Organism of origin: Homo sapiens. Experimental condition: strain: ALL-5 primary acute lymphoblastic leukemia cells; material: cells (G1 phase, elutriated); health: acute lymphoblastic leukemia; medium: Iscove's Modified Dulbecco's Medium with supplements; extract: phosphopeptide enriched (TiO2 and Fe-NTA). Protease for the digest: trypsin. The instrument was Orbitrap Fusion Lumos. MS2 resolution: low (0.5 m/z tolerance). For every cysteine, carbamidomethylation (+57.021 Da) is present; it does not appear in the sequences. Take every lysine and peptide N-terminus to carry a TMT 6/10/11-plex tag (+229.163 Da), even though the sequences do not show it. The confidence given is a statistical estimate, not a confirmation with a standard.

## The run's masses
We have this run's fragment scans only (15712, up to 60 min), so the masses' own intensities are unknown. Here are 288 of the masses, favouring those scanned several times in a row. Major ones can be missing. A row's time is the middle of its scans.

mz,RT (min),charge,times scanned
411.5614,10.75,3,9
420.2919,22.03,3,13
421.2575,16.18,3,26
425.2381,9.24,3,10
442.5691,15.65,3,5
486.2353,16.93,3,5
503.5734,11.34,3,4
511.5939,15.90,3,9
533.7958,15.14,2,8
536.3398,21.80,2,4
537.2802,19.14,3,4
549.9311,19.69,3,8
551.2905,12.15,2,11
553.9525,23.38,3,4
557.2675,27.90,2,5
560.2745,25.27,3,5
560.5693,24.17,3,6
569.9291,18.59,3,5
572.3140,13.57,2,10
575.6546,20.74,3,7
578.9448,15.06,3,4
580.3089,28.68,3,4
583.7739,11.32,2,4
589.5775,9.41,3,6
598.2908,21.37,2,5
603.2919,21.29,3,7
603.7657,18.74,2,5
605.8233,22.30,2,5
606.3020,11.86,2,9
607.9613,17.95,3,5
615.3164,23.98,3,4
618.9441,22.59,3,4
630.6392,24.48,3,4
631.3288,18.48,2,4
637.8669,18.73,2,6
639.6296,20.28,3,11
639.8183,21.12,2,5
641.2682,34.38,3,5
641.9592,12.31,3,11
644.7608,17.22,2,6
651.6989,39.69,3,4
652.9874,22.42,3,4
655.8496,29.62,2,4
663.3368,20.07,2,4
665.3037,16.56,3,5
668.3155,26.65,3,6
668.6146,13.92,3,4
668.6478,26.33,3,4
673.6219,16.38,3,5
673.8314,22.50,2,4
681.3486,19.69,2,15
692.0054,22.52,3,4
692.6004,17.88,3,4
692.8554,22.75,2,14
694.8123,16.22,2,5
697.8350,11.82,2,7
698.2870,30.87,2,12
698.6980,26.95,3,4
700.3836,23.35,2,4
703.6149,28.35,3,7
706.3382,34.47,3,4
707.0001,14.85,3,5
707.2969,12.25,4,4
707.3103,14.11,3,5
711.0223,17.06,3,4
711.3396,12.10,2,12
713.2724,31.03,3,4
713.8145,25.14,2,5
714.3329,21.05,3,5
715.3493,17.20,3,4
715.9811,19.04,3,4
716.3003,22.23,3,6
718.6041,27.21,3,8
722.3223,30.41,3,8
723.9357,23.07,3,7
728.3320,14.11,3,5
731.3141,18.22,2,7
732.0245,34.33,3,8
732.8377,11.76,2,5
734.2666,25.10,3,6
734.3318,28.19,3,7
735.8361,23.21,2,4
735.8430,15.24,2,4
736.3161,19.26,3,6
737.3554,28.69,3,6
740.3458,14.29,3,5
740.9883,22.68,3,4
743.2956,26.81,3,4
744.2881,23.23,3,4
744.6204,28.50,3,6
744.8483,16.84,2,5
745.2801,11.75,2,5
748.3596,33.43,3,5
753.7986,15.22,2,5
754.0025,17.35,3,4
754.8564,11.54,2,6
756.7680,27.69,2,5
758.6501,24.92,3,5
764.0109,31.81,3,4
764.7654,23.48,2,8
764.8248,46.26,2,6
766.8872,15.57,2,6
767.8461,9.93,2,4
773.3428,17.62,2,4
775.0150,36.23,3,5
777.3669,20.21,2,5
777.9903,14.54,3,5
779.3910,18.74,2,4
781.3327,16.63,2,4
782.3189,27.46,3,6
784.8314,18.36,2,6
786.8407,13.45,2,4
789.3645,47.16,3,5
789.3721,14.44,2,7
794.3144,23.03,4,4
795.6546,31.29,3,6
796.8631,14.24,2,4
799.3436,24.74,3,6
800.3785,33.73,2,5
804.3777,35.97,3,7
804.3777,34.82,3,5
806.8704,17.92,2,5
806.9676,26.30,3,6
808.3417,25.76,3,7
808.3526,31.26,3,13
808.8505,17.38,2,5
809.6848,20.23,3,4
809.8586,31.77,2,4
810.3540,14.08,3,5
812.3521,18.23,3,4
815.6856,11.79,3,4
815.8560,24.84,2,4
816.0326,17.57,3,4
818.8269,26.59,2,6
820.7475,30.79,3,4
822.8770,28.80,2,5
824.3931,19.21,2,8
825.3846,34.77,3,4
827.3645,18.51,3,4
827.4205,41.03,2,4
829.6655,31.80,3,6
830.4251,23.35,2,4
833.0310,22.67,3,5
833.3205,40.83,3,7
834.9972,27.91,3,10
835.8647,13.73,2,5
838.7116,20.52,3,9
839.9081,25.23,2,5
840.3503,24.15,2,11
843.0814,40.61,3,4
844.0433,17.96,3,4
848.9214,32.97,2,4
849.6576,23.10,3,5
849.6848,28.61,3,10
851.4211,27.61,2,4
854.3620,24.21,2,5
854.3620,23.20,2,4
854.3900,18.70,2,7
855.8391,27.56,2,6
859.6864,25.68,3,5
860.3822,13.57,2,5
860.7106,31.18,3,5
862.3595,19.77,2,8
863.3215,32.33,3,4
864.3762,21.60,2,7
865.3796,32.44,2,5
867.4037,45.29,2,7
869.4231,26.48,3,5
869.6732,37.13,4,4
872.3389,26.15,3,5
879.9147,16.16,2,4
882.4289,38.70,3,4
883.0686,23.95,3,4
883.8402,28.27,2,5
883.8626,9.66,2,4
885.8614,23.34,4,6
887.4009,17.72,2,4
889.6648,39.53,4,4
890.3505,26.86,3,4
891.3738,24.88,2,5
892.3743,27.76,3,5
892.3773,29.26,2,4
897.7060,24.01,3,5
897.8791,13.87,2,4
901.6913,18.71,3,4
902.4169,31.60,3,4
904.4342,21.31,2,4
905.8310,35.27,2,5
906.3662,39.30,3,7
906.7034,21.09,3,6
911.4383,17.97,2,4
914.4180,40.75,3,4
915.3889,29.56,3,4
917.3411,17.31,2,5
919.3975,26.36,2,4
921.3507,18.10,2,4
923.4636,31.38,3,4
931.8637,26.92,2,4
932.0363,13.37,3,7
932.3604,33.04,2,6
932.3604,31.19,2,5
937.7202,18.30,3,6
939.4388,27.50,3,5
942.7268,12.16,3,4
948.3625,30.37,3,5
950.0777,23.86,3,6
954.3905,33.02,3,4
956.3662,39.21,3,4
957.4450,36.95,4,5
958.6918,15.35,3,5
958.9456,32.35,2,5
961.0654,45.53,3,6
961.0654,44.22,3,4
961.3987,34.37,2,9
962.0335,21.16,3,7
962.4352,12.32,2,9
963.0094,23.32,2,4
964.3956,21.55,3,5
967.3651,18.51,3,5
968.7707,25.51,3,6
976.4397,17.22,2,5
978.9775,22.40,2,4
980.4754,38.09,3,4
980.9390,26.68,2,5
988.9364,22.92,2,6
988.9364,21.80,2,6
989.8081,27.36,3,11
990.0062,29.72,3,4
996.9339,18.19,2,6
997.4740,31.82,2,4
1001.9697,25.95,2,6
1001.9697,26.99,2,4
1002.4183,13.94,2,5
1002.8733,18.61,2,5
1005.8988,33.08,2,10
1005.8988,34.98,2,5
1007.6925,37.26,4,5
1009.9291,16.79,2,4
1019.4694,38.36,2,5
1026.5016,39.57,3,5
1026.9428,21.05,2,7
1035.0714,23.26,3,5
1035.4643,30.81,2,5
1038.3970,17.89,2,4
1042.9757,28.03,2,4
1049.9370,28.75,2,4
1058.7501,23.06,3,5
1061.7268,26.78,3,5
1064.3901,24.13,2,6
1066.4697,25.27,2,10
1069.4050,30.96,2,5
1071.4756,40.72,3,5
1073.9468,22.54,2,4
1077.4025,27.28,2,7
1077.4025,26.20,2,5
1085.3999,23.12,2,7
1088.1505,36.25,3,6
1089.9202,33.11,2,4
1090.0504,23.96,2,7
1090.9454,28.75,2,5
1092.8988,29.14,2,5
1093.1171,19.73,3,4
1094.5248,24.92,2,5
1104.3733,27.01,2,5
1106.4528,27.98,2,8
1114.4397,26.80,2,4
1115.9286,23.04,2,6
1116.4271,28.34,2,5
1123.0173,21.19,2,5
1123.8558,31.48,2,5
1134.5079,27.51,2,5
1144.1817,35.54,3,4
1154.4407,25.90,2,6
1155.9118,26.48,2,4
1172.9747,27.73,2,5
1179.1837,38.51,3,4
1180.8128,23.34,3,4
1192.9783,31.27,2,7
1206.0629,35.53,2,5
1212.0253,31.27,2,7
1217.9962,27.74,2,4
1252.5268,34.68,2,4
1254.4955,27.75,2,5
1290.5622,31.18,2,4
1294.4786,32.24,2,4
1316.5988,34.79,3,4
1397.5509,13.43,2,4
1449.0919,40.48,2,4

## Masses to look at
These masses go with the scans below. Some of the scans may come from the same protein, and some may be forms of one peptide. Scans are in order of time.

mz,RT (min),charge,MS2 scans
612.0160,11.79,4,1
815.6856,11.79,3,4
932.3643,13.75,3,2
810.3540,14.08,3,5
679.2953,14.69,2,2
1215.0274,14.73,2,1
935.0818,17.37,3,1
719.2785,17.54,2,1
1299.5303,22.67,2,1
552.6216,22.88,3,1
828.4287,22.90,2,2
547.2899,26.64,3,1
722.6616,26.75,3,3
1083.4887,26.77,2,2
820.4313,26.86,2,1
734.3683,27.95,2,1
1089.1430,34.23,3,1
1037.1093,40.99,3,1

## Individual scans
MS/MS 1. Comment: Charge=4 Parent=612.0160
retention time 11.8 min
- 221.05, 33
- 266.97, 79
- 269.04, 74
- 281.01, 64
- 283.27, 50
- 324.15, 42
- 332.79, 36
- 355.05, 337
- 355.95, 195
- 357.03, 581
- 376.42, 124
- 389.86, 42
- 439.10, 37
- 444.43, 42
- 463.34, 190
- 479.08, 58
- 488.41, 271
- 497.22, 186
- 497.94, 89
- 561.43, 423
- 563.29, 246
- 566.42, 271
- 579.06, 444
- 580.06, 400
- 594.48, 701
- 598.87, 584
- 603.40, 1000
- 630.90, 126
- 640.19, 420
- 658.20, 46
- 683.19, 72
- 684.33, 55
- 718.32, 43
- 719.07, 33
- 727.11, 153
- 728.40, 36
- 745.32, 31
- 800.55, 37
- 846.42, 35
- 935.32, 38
Possible identities: {"M(ox)S(ph)GGSTM(ox)SSGGGNTNNSNSK": "80%", "M(ox)SGGS(ph)TM(ox)SSGGGNTNNSNSK": "10%"}
These differ only in where the modification sits.
Protein: LIM domain-binding protein 1 (LDB1, Q86U70)
Assignments (top candidate):
ion	m/z
y4++	332.79
y1	376.42
y5++	389.86
y2	463.34
y7++ or b7++	497.22
y11-H2O++	630.90
y11++ or b4-H2O	640.19
b4	658.20
y12++	683.19
y13++ or b13++	727.11
b14-H3PO4++	728.40
b5	745.32
y14++	800.55
b6	846.42

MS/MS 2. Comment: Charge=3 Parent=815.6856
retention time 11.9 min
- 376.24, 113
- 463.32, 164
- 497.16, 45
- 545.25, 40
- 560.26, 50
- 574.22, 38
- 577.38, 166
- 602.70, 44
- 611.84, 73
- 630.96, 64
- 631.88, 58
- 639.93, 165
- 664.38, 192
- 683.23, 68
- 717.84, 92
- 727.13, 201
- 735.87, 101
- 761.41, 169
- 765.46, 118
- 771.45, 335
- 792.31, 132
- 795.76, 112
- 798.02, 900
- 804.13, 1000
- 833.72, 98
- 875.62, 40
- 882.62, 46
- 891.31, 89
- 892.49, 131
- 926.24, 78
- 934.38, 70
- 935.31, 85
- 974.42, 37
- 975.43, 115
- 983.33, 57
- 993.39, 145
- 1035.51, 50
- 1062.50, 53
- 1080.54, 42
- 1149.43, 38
Possible identities: {"M(ox)S(ph)GGSTM(ox)SSGGGNTNNSNSK": "55%", "M(ox)SGGS(ph)TM(ox)SSGGGNTNNSNSK": "20%", "M(ox)SGGSTM(ox)S(ph)SGGGNTNNSNSK": "10%", "M(ox)SGGSTM(ox)SS(ph)GGGNTNNSNSK": "10%"}
These differ only in where the modification sits.
Protein: LIM domain-binding protein 1 (LDB1, Q86U70)
Assignments (top candidate):
ion	m/z
y1	376.24
y2	463.32
b4-H3PO4	560.26
y3	577.38
y11-H2O++	630.96
y11++	639.93
y4	664.38
y12++	683.23
b13-H2O++ or y13-H2O++	717.84
y13++ or b13++	727.13
y5-NH3	761.41
b16++	891.31
y6	892.49
b17++	935.31
b7-H2O or y7-H2O	975.43
b7	993.39
b8-H2O	1062.50
b8	1080.54
b9-H2O	1149.43

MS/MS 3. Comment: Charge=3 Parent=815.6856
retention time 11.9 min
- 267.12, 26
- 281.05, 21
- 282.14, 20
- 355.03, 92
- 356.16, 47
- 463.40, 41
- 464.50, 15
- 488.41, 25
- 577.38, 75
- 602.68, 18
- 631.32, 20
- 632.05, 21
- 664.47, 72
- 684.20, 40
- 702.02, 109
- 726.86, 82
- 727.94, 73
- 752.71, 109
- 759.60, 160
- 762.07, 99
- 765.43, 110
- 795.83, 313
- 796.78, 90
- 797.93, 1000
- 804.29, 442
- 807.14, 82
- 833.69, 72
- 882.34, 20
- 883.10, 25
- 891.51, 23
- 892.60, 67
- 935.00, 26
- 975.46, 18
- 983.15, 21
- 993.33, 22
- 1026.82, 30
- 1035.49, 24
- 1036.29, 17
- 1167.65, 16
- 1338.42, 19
Possible identities: {"M(ox)SGGSTM(ox)S(ph)SGGGNTNNSNSK": "25%", "M(ox)SGGSTM(ox)SS(ph)GGGNTNNSNSK": "25%", "M(ox)SGGS(ph)TM(ox)SSGGGNTNNSNSK": "20%", "M(ox)S(ph)GGSTM(ox)SSGGGNTNNSNSK": "10%"}
These differ only in where the modification sits.
Protein: LIM domain-binding protein 1 (LDB1, Q86U70)
Assignments (top candidate):
ion	m/z
y2	463.40
y3	577.38
y4	664.47
b13++	726.86
y6	892.60
b12	1338.42

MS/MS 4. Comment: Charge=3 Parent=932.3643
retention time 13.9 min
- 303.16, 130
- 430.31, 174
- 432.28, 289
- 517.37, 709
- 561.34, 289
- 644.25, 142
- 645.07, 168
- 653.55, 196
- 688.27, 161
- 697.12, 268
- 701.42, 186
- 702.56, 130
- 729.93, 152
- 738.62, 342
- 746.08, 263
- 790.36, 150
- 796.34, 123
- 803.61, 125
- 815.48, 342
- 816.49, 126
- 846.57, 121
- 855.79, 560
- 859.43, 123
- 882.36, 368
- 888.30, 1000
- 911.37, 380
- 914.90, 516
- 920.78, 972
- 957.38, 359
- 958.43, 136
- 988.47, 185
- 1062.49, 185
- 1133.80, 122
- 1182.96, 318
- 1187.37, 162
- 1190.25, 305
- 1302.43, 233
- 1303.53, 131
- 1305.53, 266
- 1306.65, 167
Possible identities: unknown

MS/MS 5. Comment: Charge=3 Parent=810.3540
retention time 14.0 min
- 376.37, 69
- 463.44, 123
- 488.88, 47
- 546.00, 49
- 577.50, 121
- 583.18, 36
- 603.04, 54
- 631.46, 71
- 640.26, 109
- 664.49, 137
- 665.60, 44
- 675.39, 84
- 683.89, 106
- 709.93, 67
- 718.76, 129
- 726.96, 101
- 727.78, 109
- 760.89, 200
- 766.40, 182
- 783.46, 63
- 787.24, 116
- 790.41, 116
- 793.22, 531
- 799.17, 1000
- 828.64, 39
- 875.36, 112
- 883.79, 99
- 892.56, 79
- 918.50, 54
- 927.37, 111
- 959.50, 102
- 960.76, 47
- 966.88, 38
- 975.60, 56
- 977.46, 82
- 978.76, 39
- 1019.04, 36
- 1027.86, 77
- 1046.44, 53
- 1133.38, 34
Possible identities: {"MS(ph)GGSTM(ox)SSGGGNTNNSNSK": "25%", "M(ox)SGGSTMS(ph)SGGGNTNNSNSK": "25%", "M(ox)SGGS(ph)TMSSGGGNTNNSNSK": "15%", "M(ox)SGGSTMSS(ph)GGGNTNNSNSK": "15%"}
These differ only in where the modification sits.
Protein: LIM domain-binding protein 1 (LDB1, Q86U70), if the peptide is right
Assignments (top candidate):
ion	m/z
y1	376.37
y2	463.44
y3	577.50
y11++	640.26
y4	664.49
y4 iso1	665.60
b13-H2O++	709.93
b13++	718.76
y13++	726.96
b16++	883.79
y6	892.56
b7-H2O	959.50
y7-H2O	975.60
b7	977.46
b19-H3PO4++	978.76
b8-H2O	1046.44

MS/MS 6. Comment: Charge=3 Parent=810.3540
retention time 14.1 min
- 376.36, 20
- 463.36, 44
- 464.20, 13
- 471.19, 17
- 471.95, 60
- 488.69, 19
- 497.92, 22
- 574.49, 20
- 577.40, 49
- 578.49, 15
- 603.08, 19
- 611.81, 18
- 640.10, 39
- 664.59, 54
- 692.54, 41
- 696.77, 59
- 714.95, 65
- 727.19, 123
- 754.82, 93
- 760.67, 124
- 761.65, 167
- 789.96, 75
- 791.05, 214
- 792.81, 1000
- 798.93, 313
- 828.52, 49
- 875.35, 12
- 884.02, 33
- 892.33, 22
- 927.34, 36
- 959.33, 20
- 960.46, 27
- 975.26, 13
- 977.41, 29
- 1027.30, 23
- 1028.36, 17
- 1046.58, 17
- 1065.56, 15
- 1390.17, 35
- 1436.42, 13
Possible identities: {"M(ox)SGGS(ph)TMSSGGGNTNNSNSK": "65%", "MSGGS(ph)TM(ox)SSGGGNTNNSNSK": "10%", "M(ox)SGGST(ph)MSSGGGNTNNSNSK": "10%", "M(ox)S(ph)GGSTMSSGGGNTNNSNSK": "5%"}
These differ only in where the modification sits.
Protein: LIM domain-binding protein 1 (LDB1, Q86U70)
Assignments (top candidate):
ion	m/z
y1	376.36
y2	463.36
y3	577.40
y3 iso1	578.49
y11++	640.10
y4	664.59
y13++	727.19
b14-H2O++	760.67
y14++	792.81
b7	977.41

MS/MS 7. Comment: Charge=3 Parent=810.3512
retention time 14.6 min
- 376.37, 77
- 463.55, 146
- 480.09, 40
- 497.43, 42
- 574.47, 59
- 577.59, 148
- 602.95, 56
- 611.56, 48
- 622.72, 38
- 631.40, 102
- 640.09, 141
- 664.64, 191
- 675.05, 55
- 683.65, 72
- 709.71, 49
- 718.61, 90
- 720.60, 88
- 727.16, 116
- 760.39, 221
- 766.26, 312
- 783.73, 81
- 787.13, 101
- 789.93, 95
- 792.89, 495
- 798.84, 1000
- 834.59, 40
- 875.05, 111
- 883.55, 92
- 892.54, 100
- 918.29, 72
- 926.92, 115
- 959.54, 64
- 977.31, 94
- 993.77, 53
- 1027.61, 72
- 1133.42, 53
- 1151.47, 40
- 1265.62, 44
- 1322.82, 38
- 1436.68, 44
Possible identities: {"MSGGS(ph)TM(ox)SSGGGNTNNSNSK": "45%", "MS(ph)GGSTM(ox)SSGGGNTNNSNSK": "35%", "MSGGST(ph)M(ox)SSGGGNTNNSNSK": "5%"}
These differ only in where the modification sits.
Protein: LIM domain-binding protein 1 (LDB1, Q86U70)
Assignments (top candidate):
ion	m/z
y1	376.37
y2	463.55
y7++	497.43
y3	577.59
y10++	611.56
y11++	640.09
y4	664.64
y12++	683.65
b14-H3PO4++	720.60
y13++	727.16
b14-H2O++ or y5-H2O	760.39
b16-H3PO4++	834.59
b16++	883.55
y6	892.54
b17++	926.92
b7-H2O	959.54
b7	977.31
y7	993.77
b19++	1027.61
b9-H2O	1133.42
b9	1151.47
b11	1265.62
b12	1322.82
b13	1436.68

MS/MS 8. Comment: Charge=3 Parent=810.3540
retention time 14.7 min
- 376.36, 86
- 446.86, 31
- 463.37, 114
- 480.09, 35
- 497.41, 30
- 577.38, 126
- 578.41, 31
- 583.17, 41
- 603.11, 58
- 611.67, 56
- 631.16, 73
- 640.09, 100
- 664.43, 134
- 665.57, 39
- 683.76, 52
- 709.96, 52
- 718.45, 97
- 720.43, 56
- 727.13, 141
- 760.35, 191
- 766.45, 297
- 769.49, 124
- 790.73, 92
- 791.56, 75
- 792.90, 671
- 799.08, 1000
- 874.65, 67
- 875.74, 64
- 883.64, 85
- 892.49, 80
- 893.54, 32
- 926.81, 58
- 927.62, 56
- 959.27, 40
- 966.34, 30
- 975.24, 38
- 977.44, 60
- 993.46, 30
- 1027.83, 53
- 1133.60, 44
Possible identities: {"M(ox)SGGS(ph)TMSSGGGNTNNSNSK": "25%", "M(ox)SGGSTMS(ph)SGGGNTNNSNSK": "25%", "M(ox)S(ph)GGSTMSSGGGNTNNSNSK": "20%", "M(ox)SGGSTMSS(ph)GGGNTNNSNSK": "15%"}
These differ only in where the modification sits.
Protein: LIM domain-binding protein 1 (LDB1, Q86U70), if the peptide is right
Assignments (top candidate):
ion	m/z
y1	376.36
y6++	446.86
y2	463.37
y7++	497.41
y3	577.38
y11++	640.09
y4	664.43
y4 iso1	665.57
b13-H2O++	709.96
b14-H3PO4++	720.43
y13++	727.13
b14-H2O++	760.35
b14++	769.49
b16++	883.64
y6	892.49
y6 iso1	893.54
b7	977.44
y7	993.46

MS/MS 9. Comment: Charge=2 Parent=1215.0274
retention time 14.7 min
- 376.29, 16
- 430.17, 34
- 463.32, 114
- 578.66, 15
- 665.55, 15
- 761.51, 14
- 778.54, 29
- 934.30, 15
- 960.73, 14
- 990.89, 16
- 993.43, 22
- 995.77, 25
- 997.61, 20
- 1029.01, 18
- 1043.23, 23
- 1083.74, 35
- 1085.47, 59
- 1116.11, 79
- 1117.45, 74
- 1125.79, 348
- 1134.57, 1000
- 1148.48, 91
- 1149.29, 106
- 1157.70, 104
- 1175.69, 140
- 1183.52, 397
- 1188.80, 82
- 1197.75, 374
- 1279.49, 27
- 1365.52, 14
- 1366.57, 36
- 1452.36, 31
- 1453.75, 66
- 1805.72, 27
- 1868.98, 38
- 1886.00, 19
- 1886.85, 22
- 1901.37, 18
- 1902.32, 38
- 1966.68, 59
Possible identities: {"MS(ph)GGSTM(ox)SSGGGNTNNSNSK": "30%", "MSGGS(ph)TM(ox)SSGGGNTNNSNSK": "25%", "M(ox)S(ph)GGSTMSSGGGNTNNSNSK": "15%", "MSGGST(ph)M(ox)SSGGGNTNNSNSK": "10%"}
These differ only in where the modification sits.
Protein: LIM domain-binding protein 1 (LDB1, Q86U70), if the peptide is right
Assignments (top candidate):
ion	m/z
y1	376.29
b2-H3PO4	430.17
y2	463.32
y5	778.54
y7	993.43
b18-H3PO4	1868.98
b18	1966.68

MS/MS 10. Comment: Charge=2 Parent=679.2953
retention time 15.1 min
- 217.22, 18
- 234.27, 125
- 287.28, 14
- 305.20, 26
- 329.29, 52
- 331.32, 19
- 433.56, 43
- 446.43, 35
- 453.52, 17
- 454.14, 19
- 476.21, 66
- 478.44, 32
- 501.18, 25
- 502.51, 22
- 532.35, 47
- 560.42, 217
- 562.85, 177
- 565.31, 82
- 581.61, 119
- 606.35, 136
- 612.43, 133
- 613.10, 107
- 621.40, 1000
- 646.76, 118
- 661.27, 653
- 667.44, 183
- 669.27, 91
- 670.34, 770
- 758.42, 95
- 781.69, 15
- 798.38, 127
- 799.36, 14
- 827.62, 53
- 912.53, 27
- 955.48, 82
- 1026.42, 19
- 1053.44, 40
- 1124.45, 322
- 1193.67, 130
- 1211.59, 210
Possible identities: {"SENPTS(ph)QASQ": "95%"}
Protein: LIM domain-binding protein 1 (LDB1, Q86U70)
Assignments:
ion	m/z
y2	234.27
y3	305.20
y4	433.56
b2	446.43
y5-H3PO4	502.51
a3	532.35
b3	560.42
p-H2O++	670.34
b5	758.42
y7	798.38
y7 iso1	799.36
b6-H3PO4	827.62
y8	912.53
b7-H3PO4	955.48
b8-H3PO4	1026.42
b7	1053.44
b8	1124.45
b9-H2O	1193.67
b9	1211.59

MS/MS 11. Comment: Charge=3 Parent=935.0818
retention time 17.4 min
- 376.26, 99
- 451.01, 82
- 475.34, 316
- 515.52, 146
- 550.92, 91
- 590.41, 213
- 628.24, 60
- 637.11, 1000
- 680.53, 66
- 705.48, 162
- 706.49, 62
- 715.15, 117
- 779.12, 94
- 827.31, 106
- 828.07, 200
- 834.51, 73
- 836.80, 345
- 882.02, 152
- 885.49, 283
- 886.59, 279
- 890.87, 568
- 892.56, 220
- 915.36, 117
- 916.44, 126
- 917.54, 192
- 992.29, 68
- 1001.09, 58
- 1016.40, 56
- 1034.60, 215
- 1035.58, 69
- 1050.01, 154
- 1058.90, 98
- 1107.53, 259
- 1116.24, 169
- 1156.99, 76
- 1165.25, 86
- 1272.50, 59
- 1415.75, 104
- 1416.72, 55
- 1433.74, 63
Possible identities: {"EREAANEAGDSS(ph)QDEAEDDVK": "80%", "EREAANEAGDS(ph)SQDEAEDDVK": "20%"}
These differ only in where the modification sits.
Protein: DNA-directed RNA polymerase III subunit RPC5 (POLR3E, Q9NVU0)
Assignments (top candidate):
ion	m/z
y1	376.26
b6++	451.01
y2	475.34
b7++	515.52
b8++	550.92
y3	590.41
b10++	637.11
b11++	680.53
y4	705.48
y4 iso1	706.49
b12-H3PO4++	715.15
b13-H3PO4++	779.12
b13++	828.07
y5	834.51
b14-H3PO4++	836.80
b14++	885.49
b17-H3PO4++	1001.09
y7-H2O	1016.40
y7	1034.60
y7 iso1	1035.58
b17++	1050.01
b18-H3PO4++	1058.90
b18++	1107.53
b19-H3PO4++	1116.24
b19++	1165.25
b10	1272.50
y11-H3PO4	1433.74

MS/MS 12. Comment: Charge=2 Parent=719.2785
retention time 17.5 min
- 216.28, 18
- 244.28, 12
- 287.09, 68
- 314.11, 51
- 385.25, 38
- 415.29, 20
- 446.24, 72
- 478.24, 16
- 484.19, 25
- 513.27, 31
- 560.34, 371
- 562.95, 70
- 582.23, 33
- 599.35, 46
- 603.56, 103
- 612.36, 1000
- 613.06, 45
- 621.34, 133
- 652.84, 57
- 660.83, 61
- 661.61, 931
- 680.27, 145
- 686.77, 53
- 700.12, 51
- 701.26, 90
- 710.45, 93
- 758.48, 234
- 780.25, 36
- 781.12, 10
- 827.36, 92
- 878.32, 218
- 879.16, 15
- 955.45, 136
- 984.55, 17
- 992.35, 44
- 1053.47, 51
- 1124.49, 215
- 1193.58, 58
Against scan 10, the neutral mass is about 79.97 Da heavier. Recurring here: scan 10's b2, b3, b5, b7 and b8. Shifted by that mass: that scan's y2 to 314.11, y3 to 385.25, y4 to 513.27, y7 to 878.32, y8 to 992.35.
Possible identities: {"SENPTS(ph)QAS(ph)Q": "95%"}
Protein: LIM domain-binding protein 1 (LDB1, Q86U70)
Assignments:
ion	m/z
y2-H3PO4	216.28
y3-H3PO4	287.09
y2	314.11
y3	385.25
y4-H3PO4	415.29
b2	446.24
y4	513.27
b3	560.34
y5-H3PO4	582.23
y5	680.27
p-H2O++	710.45
b5	758.48
y7-H3PO4	780.25
y7-H3PO4 iso1	781.12
b6-H3PO4	827.36
y7	878.32
y7 iso1	879.16
b7-H3PO4	955.45
y8	992.35
b7	1053.47
b8	1124.49
b9-H3PO4	1193.58

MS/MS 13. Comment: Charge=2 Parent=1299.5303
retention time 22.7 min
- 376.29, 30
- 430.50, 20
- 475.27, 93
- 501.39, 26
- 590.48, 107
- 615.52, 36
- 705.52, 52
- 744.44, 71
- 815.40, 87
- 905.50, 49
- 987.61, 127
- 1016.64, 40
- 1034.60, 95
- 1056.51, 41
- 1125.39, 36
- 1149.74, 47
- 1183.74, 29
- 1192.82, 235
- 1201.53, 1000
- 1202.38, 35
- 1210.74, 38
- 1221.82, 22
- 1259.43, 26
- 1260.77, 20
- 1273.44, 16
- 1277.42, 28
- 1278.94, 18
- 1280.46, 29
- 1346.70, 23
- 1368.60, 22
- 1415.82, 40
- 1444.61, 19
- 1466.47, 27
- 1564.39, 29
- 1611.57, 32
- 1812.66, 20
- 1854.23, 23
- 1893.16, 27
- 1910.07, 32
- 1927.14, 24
Possible identities: {"EAANEAGDS(ph)S(ph)QDEAEDDVK": "99%"}
Protein: DNA-directed RNA polymerase III subunit RPC5 (POLR3E, Q9NVU0)
Assignments:
ion	m/z
y1	376.29
b2	430.50
y2	475.27
b3	501.39
y3	590.48
b4	615.52
y4	705.52
b5	744.44
b6	815.40
y6	905.50
b8	987.61
y7-H2O	1016.64
y7	1034.60
b9-H3PO4	1056.51
y8	1149.74
y9-NH3	1260.77
y10-H3PO4	1346.70
y10	1444.61
b12-H3PO4	1466.47
b12	1564.39
y11	1611.57

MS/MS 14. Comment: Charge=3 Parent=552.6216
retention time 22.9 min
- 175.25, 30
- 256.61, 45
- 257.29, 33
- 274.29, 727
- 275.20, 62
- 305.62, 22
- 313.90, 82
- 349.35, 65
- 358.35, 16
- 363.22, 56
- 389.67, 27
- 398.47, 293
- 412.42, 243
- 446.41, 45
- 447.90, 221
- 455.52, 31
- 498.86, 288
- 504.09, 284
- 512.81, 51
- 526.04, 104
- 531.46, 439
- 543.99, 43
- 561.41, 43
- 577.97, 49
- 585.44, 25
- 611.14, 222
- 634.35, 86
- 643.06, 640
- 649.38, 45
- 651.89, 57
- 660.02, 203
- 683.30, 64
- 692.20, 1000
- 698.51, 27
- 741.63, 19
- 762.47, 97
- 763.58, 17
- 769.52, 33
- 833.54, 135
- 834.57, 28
Possible identities: {"RGS(ph)NVALM(ox)LDVR": "99%"}
Protein: Tyrosine-protein phosphatase non-receptor type 7 (PTPN7, P35236)
Assignments:
ion	m/z
y1	175.25
b3-H3PO4++	256.61
y2	274.29
b4-H3PO4++	313.90
a1	358.35
b5++	412.42
b6++	447.90
b7-H3PO4++	455.52
b7++	504.09
b8++	577.97
b9-H3PO4++	585.44
b9++	634.35
b10-H3PO4++	643.06
y5	649.38
b10++	692.20
y6	762.47
y6 iso1	763.58
y7	833.54
y7 iso1	834.57

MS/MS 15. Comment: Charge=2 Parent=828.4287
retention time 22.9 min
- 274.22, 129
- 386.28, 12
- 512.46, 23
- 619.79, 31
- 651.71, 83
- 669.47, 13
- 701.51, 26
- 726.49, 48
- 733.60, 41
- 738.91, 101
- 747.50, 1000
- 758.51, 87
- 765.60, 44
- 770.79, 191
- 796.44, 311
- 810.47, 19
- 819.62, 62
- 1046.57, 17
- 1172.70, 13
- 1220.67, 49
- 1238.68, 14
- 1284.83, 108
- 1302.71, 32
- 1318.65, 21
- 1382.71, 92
Possible identities: {"RGS(ph)NVALM(ox)LDVR": "90%"}
Protein: Tyrosine-protein phosphatase non-receptor type 7 (PTPN7, P35236)
Assignments:
ion	m/z
y2	274.22
b1	386.28
b3-H3PO4	512.46
b6-H3PO4	796.44
p-H2O++	819.62
y9	1046.57
y11-H3PO4	1172.70
b10-H3PO4	1284.83
b10	1382.71

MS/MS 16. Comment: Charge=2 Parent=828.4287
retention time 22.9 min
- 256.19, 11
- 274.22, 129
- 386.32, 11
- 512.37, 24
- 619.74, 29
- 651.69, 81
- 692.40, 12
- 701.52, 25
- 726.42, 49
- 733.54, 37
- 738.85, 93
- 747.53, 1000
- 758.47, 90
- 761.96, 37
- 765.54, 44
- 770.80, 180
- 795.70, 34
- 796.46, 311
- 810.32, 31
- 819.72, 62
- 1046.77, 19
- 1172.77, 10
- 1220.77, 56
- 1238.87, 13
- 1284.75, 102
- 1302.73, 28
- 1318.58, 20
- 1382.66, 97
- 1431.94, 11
The same precursor as scan 15 and at about the same time. Recurring here: that scan's b1, b10 and y2.
Possible identities: {"RGS(ph)NVALM(ox)LDVR": "90%"}
Protein: Tyrosine-protein phosphatase non-receptor type 7 (PTPN7, P35236)
Assignments:
ion	m/z
y2-H2O	256.19
y2	274.22
b1	386.32
b3-H3PO4	512.37
b11-H3PO4++	692.40
b6-H3PO4	796.46
p-H2O++	819.72
y11-H3PO4	1172.77
b10-H3PO4	1284.75
b10	1382.66

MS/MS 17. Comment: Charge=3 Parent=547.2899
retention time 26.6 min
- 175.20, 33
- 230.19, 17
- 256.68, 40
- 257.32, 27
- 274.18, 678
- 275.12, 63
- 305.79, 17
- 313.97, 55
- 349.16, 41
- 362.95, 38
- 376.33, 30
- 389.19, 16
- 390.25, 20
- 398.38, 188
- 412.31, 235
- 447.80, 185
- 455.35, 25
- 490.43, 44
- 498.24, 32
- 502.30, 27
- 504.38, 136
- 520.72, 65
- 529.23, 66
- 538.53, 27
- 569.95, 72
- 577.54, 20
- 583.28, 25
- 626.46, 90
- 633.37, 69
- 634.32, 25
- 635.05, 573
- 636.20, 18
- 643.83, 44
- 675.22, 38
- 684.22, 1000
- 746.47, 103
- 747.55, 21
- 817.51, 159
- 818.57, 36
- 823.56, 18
Against scan 14, the neutral mass is about 16.00 Da lighter. Shared peaks include that scan's b5++, b6++, b7++, y1 and y2. Shifted by that mass, divided by the ion's charge: that scan's b8++ to 569.95, b10++ to 684.22, y5 to 633.37, y6 to 746.47, y7 to 817.51.
Possible identities: {"RGS(ph)NVALMLDVR": "99%"}
Protein: Tyrosine-protein phosphatase non-receptor type 7 (PTPN7, P35236)
Assignments:
ion	m/z
y1	175.20
b3-H3PO4++	256.68
y2	274.18
b4-H3PO4++	313.97
y3	389.19
b5++	412.31
b6++	447.80
b7-H3PO4++	455.35
y4	502.30
b7++	504.38
b8-H3PO4++	520.72
b8++	569.95
b9-H3PO4++	577.54
b9++ or b4-H3PO4	626.46
y5	633.37
y5 iso1	634.32
b10-H3PO4++	635.05
b10++	684.22
y6	746.47
y6 iso1	747.55
y7	817.51
y7 iso1	818.57

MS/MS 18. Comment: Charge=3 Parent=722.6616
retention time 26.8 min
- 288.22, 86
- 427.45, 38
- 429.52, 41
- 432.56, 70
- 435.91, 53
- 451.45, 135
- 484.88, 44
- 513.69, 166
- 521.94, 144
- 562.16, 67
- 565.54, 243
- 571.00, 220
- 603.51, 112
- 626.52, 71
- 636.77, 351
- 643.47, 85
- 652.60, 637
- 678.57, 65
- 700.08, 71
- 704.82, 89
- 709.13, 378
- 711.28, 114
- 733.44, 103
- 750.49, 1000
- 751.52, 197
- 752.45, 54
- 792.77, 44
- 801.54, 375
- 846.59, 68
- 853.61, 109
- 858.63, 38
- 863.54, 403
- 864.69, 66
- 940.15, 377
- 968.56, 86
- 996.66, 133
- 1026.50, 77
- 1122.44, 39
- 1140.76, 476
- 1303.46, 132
Possible identities: {"AQS(ph)QEDGDYINANYIR": "99%"}
Protein: Tyrosine-protein phosphatase non-receptor type 7 (PTPN7, P35236)
Assignments:
ion	m/z
y2	288.22
b5++	427.45
b2	429.52
y7++	432.56
b6-H3PO4++	435.91
y3	451.45
b6++	484.88
y8++ or b7++	513.69
b8-H3PO4++	521.94
y4	565.54
b8++	571.00
b9-H3PO4++	603.51
b4-H3PO4	626.52
y5	636.77
b9-H2O++	643.47
b9++	652.60
b10-H2O++	700.08
b10++	709.13
y6-NH3	733.44
y6	750.49
y6 iso1	751.52
b12-H2O++	792.77
b12++	801.54
y7-NH3	846.59
b5	853.61
b13++	858.63
y7	863.54
y7 iso1	864.69
b14++	940.15
b6	968.56
b15++	996.66
y8	1026.50
b8-H2O	1122.44
b8	1140.76
b9	1303.46

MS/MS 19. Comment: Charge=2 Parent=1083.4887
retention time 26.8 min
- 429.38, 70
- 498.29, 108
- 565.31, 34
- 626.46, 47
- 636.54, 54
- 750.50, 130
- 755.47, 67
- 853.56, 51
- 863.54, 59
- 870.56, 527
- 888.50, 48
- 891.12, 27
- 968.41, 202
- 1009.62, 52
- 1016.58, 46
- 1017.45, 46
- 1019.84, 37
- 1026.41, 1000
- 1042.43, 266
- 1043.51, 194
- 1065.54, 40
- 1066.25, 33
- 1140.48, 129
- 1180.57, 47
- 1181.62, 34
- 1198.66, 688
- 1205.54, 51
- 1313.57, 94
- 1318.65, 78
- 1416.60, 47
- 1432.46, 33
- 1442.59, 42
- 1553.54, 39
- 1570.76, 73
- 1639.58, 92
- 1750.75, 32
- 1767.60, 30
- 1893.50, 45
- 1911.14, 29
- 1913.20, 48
Same neutral mass as scan 18, at another charge and at about the same time. Recurring here: scan 18's b5, b6, b8, y4, y5, y6, y7 and y8.
Possible identities: {"AQS(ph)QEDGDYINANYIR": "99%"}
Protein: Tyrosine-protein phosphatase non-receptor type 7 (PTPN7, P35236)
Assignments:
ion	m/z
b2	429.38
b3-H3PO4	498.29
y4	565.31
b4-H3PO4	626.46
y5	636.54
y6	750.50
b5-H3PO4	755.47
b5	853.56
y7	863.54
b6-H3PO4	870.56
b6	968.41
y8-NH3	1009.62
y8	1026.41
b8-H3PO4	1042.43
b8-H3PO4 iso1	1043.51
b8	1140.48
y10-H2O	1180.57
y10	1198.66
b9-H3PO4	1205.54
y11	1313.57
b10-H3PO4	1318.65
b10	1416.60
y12	1442.59
y13	1570.76

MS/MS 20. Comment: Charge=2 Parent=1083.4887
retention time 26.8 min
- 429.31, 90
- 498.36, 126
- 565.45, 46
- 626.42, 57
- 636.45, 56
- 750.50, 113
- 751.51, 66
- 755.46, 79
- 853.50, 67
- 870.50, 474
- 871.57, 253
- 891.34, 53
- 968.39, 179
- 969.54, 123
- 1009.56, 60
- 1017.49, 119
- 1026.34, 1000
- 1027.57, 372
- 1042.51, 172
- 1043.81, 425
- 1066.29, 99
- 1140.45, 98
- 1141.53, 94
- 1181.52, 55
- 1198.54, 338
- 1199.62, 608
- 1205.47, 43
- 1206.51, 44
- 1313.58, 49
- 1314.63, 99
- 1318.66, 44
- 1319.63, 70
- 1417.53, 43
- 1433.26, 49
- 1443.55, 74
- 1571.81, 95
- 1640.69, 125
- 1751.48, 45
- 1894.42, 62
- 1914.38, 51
The same precursor as scan 19 and at about the same time. The peaks in common include that scan's b6, b8, y4, y5, y6, y8, y10 and y11.
Possible identities: {"AQS(ph)QEDGDYINANYIR": "99%"}
Protein: Tyrosine-protein phosphatase non-receptor type 7 (PTPN7, P35236)
Assignments:
ion	m/z
b2	429.31
b3-H3PO4	498.36
y4	565.45
b4-H3PO4	626.42
y5	636.45
y6	750.50
y6 iso1	751.51
b5-H3PO4	755.46
b5	853.50
b6-H3PO4	870.50
b6-H3PO4 iso1	871.57
b6	968.39
b6 iso1	969.54
y8-NH3	1009.56
y8	1026.34
b8-H3PO4	1042.51
b8	1140.45
y9	1141.53
y10-NH3	1181.52
y10	1198.54
b9-H3PO4	1205.47
y11	1313.58
b10-H3PO4	1318.66

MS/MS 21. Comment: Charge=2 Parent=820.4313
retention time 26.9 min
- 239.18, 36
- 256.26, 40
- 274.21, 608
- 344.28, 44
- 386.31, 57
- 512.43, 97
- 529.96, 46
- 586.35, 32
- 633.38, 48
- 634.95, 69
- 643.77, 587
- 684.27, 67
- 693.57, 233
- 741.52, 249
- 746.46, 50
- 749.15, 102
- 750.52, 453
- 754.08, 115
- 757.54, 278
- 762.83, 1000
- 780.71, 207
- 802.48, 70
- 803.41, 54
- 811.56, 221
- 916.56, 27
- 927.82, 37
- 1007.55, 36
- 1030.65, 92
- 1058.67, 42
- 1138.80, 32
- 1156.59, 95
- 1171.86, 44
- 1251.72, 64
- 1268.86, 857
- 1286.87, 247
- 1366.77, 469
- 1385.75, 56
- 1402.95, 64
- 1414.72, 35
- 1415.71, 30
Same neutral mass as scan 17, in a different charge state and at about the same time. The peaks in common include scan 17's y2, y5 and y6.
Possible identities: {"RGS(ph)NVALMLDVR": "99%"}
Protein: Tyrosine-protein phosphatase non-receptor type 7 (PTPN7, P35236)
Assignments:
ion	m/z
y2-H2O	256.26
y2	274.21
b1	386.31
b3-H3PO4	512.43
y5	633.38
b10-H3PO4++	634.95
y6	746.46
p-H2O++	811.56
y8	916.56
b7	1007.55
y9	1030.65
b8	1138.80
y11-H3PO4	1156.59
b9	1251.72
b10-H3PO4	1268.86
b10	1366.77

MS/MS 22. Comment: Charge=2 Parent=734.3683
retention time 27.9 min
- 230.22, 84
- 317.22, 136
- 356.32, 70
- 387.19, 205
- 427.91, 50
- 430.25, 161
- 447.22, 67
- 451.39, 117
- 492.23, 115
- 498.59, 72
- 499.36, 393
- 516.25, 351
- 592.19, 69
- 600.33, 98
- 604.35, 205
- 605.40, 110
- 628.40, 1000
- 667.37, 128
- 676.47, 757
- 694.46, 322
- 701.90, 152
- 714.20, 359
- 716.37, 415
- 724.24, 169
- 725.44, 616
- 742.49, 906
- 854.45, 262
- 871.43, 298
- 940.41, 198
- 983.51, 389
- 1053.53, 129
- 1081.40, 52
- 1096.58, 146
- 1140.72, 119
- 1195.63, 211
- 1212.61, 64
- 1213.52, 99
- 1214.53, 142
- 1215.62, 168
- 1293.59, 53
Possible identities: {"SLS(ph)EPEELVR": "99%"}
Protein: Protein FAM53A (FAM53A, Q6NSI3)
Assignments:
ion	m/z
b1	317.22
y3	387.19
b2	430.25
b3-H3PO4	499.36
y4	516.25
b4-H3PO4	628.40
p-H2O++	725.44
y6	742.49
b6-H3PO4 or y7-NH3	854.45
y7	871.43
y8-H3PO4	940.41
b7-H3PO4	983.51
y9-H3PO4	1053.53
b7	1081.40
b8-H3PO4	1096.58
b9-H3PO4	1195.63
b9	1293.59

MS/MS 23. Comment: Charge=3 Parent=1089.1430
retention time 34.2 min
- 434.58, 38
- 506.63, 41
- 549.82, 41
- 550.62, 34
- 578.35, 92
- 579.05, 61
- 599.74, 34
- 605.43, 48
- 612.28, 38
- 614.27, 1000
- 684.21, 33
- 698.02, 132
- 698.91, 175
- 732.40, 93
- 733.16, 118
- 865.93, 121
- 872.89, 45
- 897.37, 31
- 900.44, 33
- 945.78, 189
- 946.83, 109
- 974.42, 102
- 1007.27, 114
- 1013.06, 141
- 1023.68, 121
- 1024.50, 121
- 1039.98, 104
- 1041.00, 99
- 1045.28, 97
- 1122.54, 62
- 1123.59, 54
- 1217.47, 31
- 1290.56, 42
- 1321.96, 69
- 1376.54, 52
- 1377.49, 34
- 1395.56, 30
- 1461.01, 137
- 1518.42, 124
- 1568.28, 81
Possible identities: {"RLLSPAGSSGAPAS(ph)PACSS(ph)PPSSEFMDVN": "65%", "RLLSPAGSSGAPAS(ph)PACS(ph)SPPSSEFMDVN": "10%"}
These differ only in where the modification sits.
Protein: Ubiquitin carboxyl-terminal hydrolase 11 (USP11, P51784), if the peptide is right
Assignments (top candidate):
ion	m/z
b6++	434.58
b8++	506.63
b9++	549.82
b10++	578.35
b3	612.28
b11++	614.27
b13++	698.02
b14-H3PO4++	732.40
b16++	865.93
b17++	945.78
y9-H2O	1007.27
b19-H3PO4++	1023.68
y10	1122.54
y10 iso1	1123.59
y12	1376.54
y12 iso1	1377.49
b28-H3PO4++ or y13-H2O	1518.42

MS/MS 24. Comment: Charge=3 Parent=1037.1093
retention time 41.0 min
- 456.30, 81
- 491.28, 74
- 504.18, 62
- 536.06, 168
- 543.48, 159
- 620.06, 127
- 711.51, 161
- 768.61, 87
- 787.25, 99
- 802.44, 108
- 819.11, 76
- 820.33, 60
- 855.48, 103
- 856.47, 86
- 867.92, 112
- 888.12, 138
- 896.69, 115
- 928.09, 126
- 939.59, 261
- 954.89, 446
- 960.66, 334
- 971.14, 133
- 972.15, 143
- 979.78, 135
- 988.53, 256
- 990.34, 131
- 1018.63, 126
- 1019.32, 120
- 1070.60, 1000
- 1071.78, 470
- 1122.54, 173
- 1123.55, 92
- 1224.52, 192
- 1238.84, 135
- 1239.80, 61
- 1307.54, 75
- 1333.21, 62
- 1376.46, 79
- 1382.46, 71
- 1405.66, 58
Possible identities: {"LLSPAGSSGAPAS(ph)PACSS(ph)PPSSEFMDVN": "60%", "LLSPAGSSGAPAS(ph)PACS(ph)SPPSSEFMDVN": "10%", "LLSPAGSSGAPAS(ph)PACSSPPSS(ph)EFMDVN": "5%"}
These differ only in where the modification sits.
Protein: Ubiquitin carboxyl-terminal hydrolase 11 (USP11, P51784), if the peptide is right
Assignments (top candidate):
ion	m/z
b2	456.30
b10++	536.06
b3	543.48
b12++	620.06
b5	711.51
b6	768.61
b15++	787.25
b7	855.48
b10	1070.60
b10 iso1	1071.78
y10	1122.54
y10 iso1	1123.55
b12	1238.84
b12 iso1	1239.80
b25-H3PO4++	1333.21
y12	1376.46
b25++	1382.46
b13	1405.66

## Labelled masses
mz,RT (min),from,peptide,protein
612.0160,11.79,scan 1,M(ox)S(ph)GGSTM(ox)SSGGGNTNNSNSK (site uncertain),LDB1
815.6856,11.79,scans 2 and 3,M(ox)S(ph)GGSTM(ox)SSGGGNTNNSNSK (site uncertain),LDB1
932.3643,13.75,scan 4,unlabelled,-
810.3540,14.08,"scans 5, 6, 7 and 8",M(ox)SGGS(ph)TMSSGGGNTNNSNSK (site uncertain),LDB1
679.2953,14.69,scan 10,SENPTS(ph)QASQ,LDB1
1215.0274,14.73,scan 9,MS(ph)GGSTM(ox)SSGGGNTNNSNSK (only a guess),"LDB1, if the peptide is right"
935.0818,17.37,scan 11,EREAANEAGDSS(ph)QDEAEDDVK (site uncertain),POLR3E
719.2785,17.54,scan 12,SENPTS(ph)QAS(ph)Q,LDB1
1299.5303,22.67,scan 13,EAANEAGDS(ph)S(ph)QDEAEDDVK,POLR3E
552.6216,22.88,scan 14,RGS(ph)NVALM(ox)LDVR,PTPN7
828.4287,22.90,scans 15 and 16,RGS(ph)NVALM(ox)LDVR,PTPN7
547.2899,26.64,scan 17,RGS(ph)NVALMLDVR,PTPN7
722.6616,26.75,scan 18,AQS(ph)QEDGDYINANYIR,PTPN7
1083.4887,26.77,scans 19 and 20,AQS(ph)QEDGDYINANYIR,PTPN7
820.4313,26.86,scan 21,RGS(ph)NVALMLDVR,PTPN7
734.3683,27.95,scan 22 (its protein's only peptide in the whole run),SLS(ph)EPEELVR,FAM53A (rests on one peptide)
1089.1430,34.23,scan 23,RLLSPAGSSGAPAS(ph)PACSS(ph)PPSSEFMDVN (uncertain),"USP11, if the peptide is right"
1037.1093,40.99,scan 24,LLSPAGSSGAPAS(ph)PACSS(ph)PPSSEFMDVN (uncertain),"USP11, if the peptide is right"

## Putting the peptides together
- Scans 1, 2, 3, 6, 7, 10 and 12: 2 peptides of LIM domain-binding protein 1 (LDB1, Q86U70). These scans cover residues 301-320 and 402-411 of its 411 residues. Scans 5, 8 and 9 may belong here too.
- Scans 11 and 13: 2 peptides of DNA-directed RNA polymerase III subunit RPC5 (POLR3E, Q9NVU0). These scans cover residues 151-171 of its 708 residues.
- Scans 14, 15, 16, 17, 18, 19, 20 and 21: 2 peptides of Tyrosine-protein phosphatase non-receptor type 7 (PTPN7, P35236). These scans cover residues 42-53 and 141-156 of its 360 residues.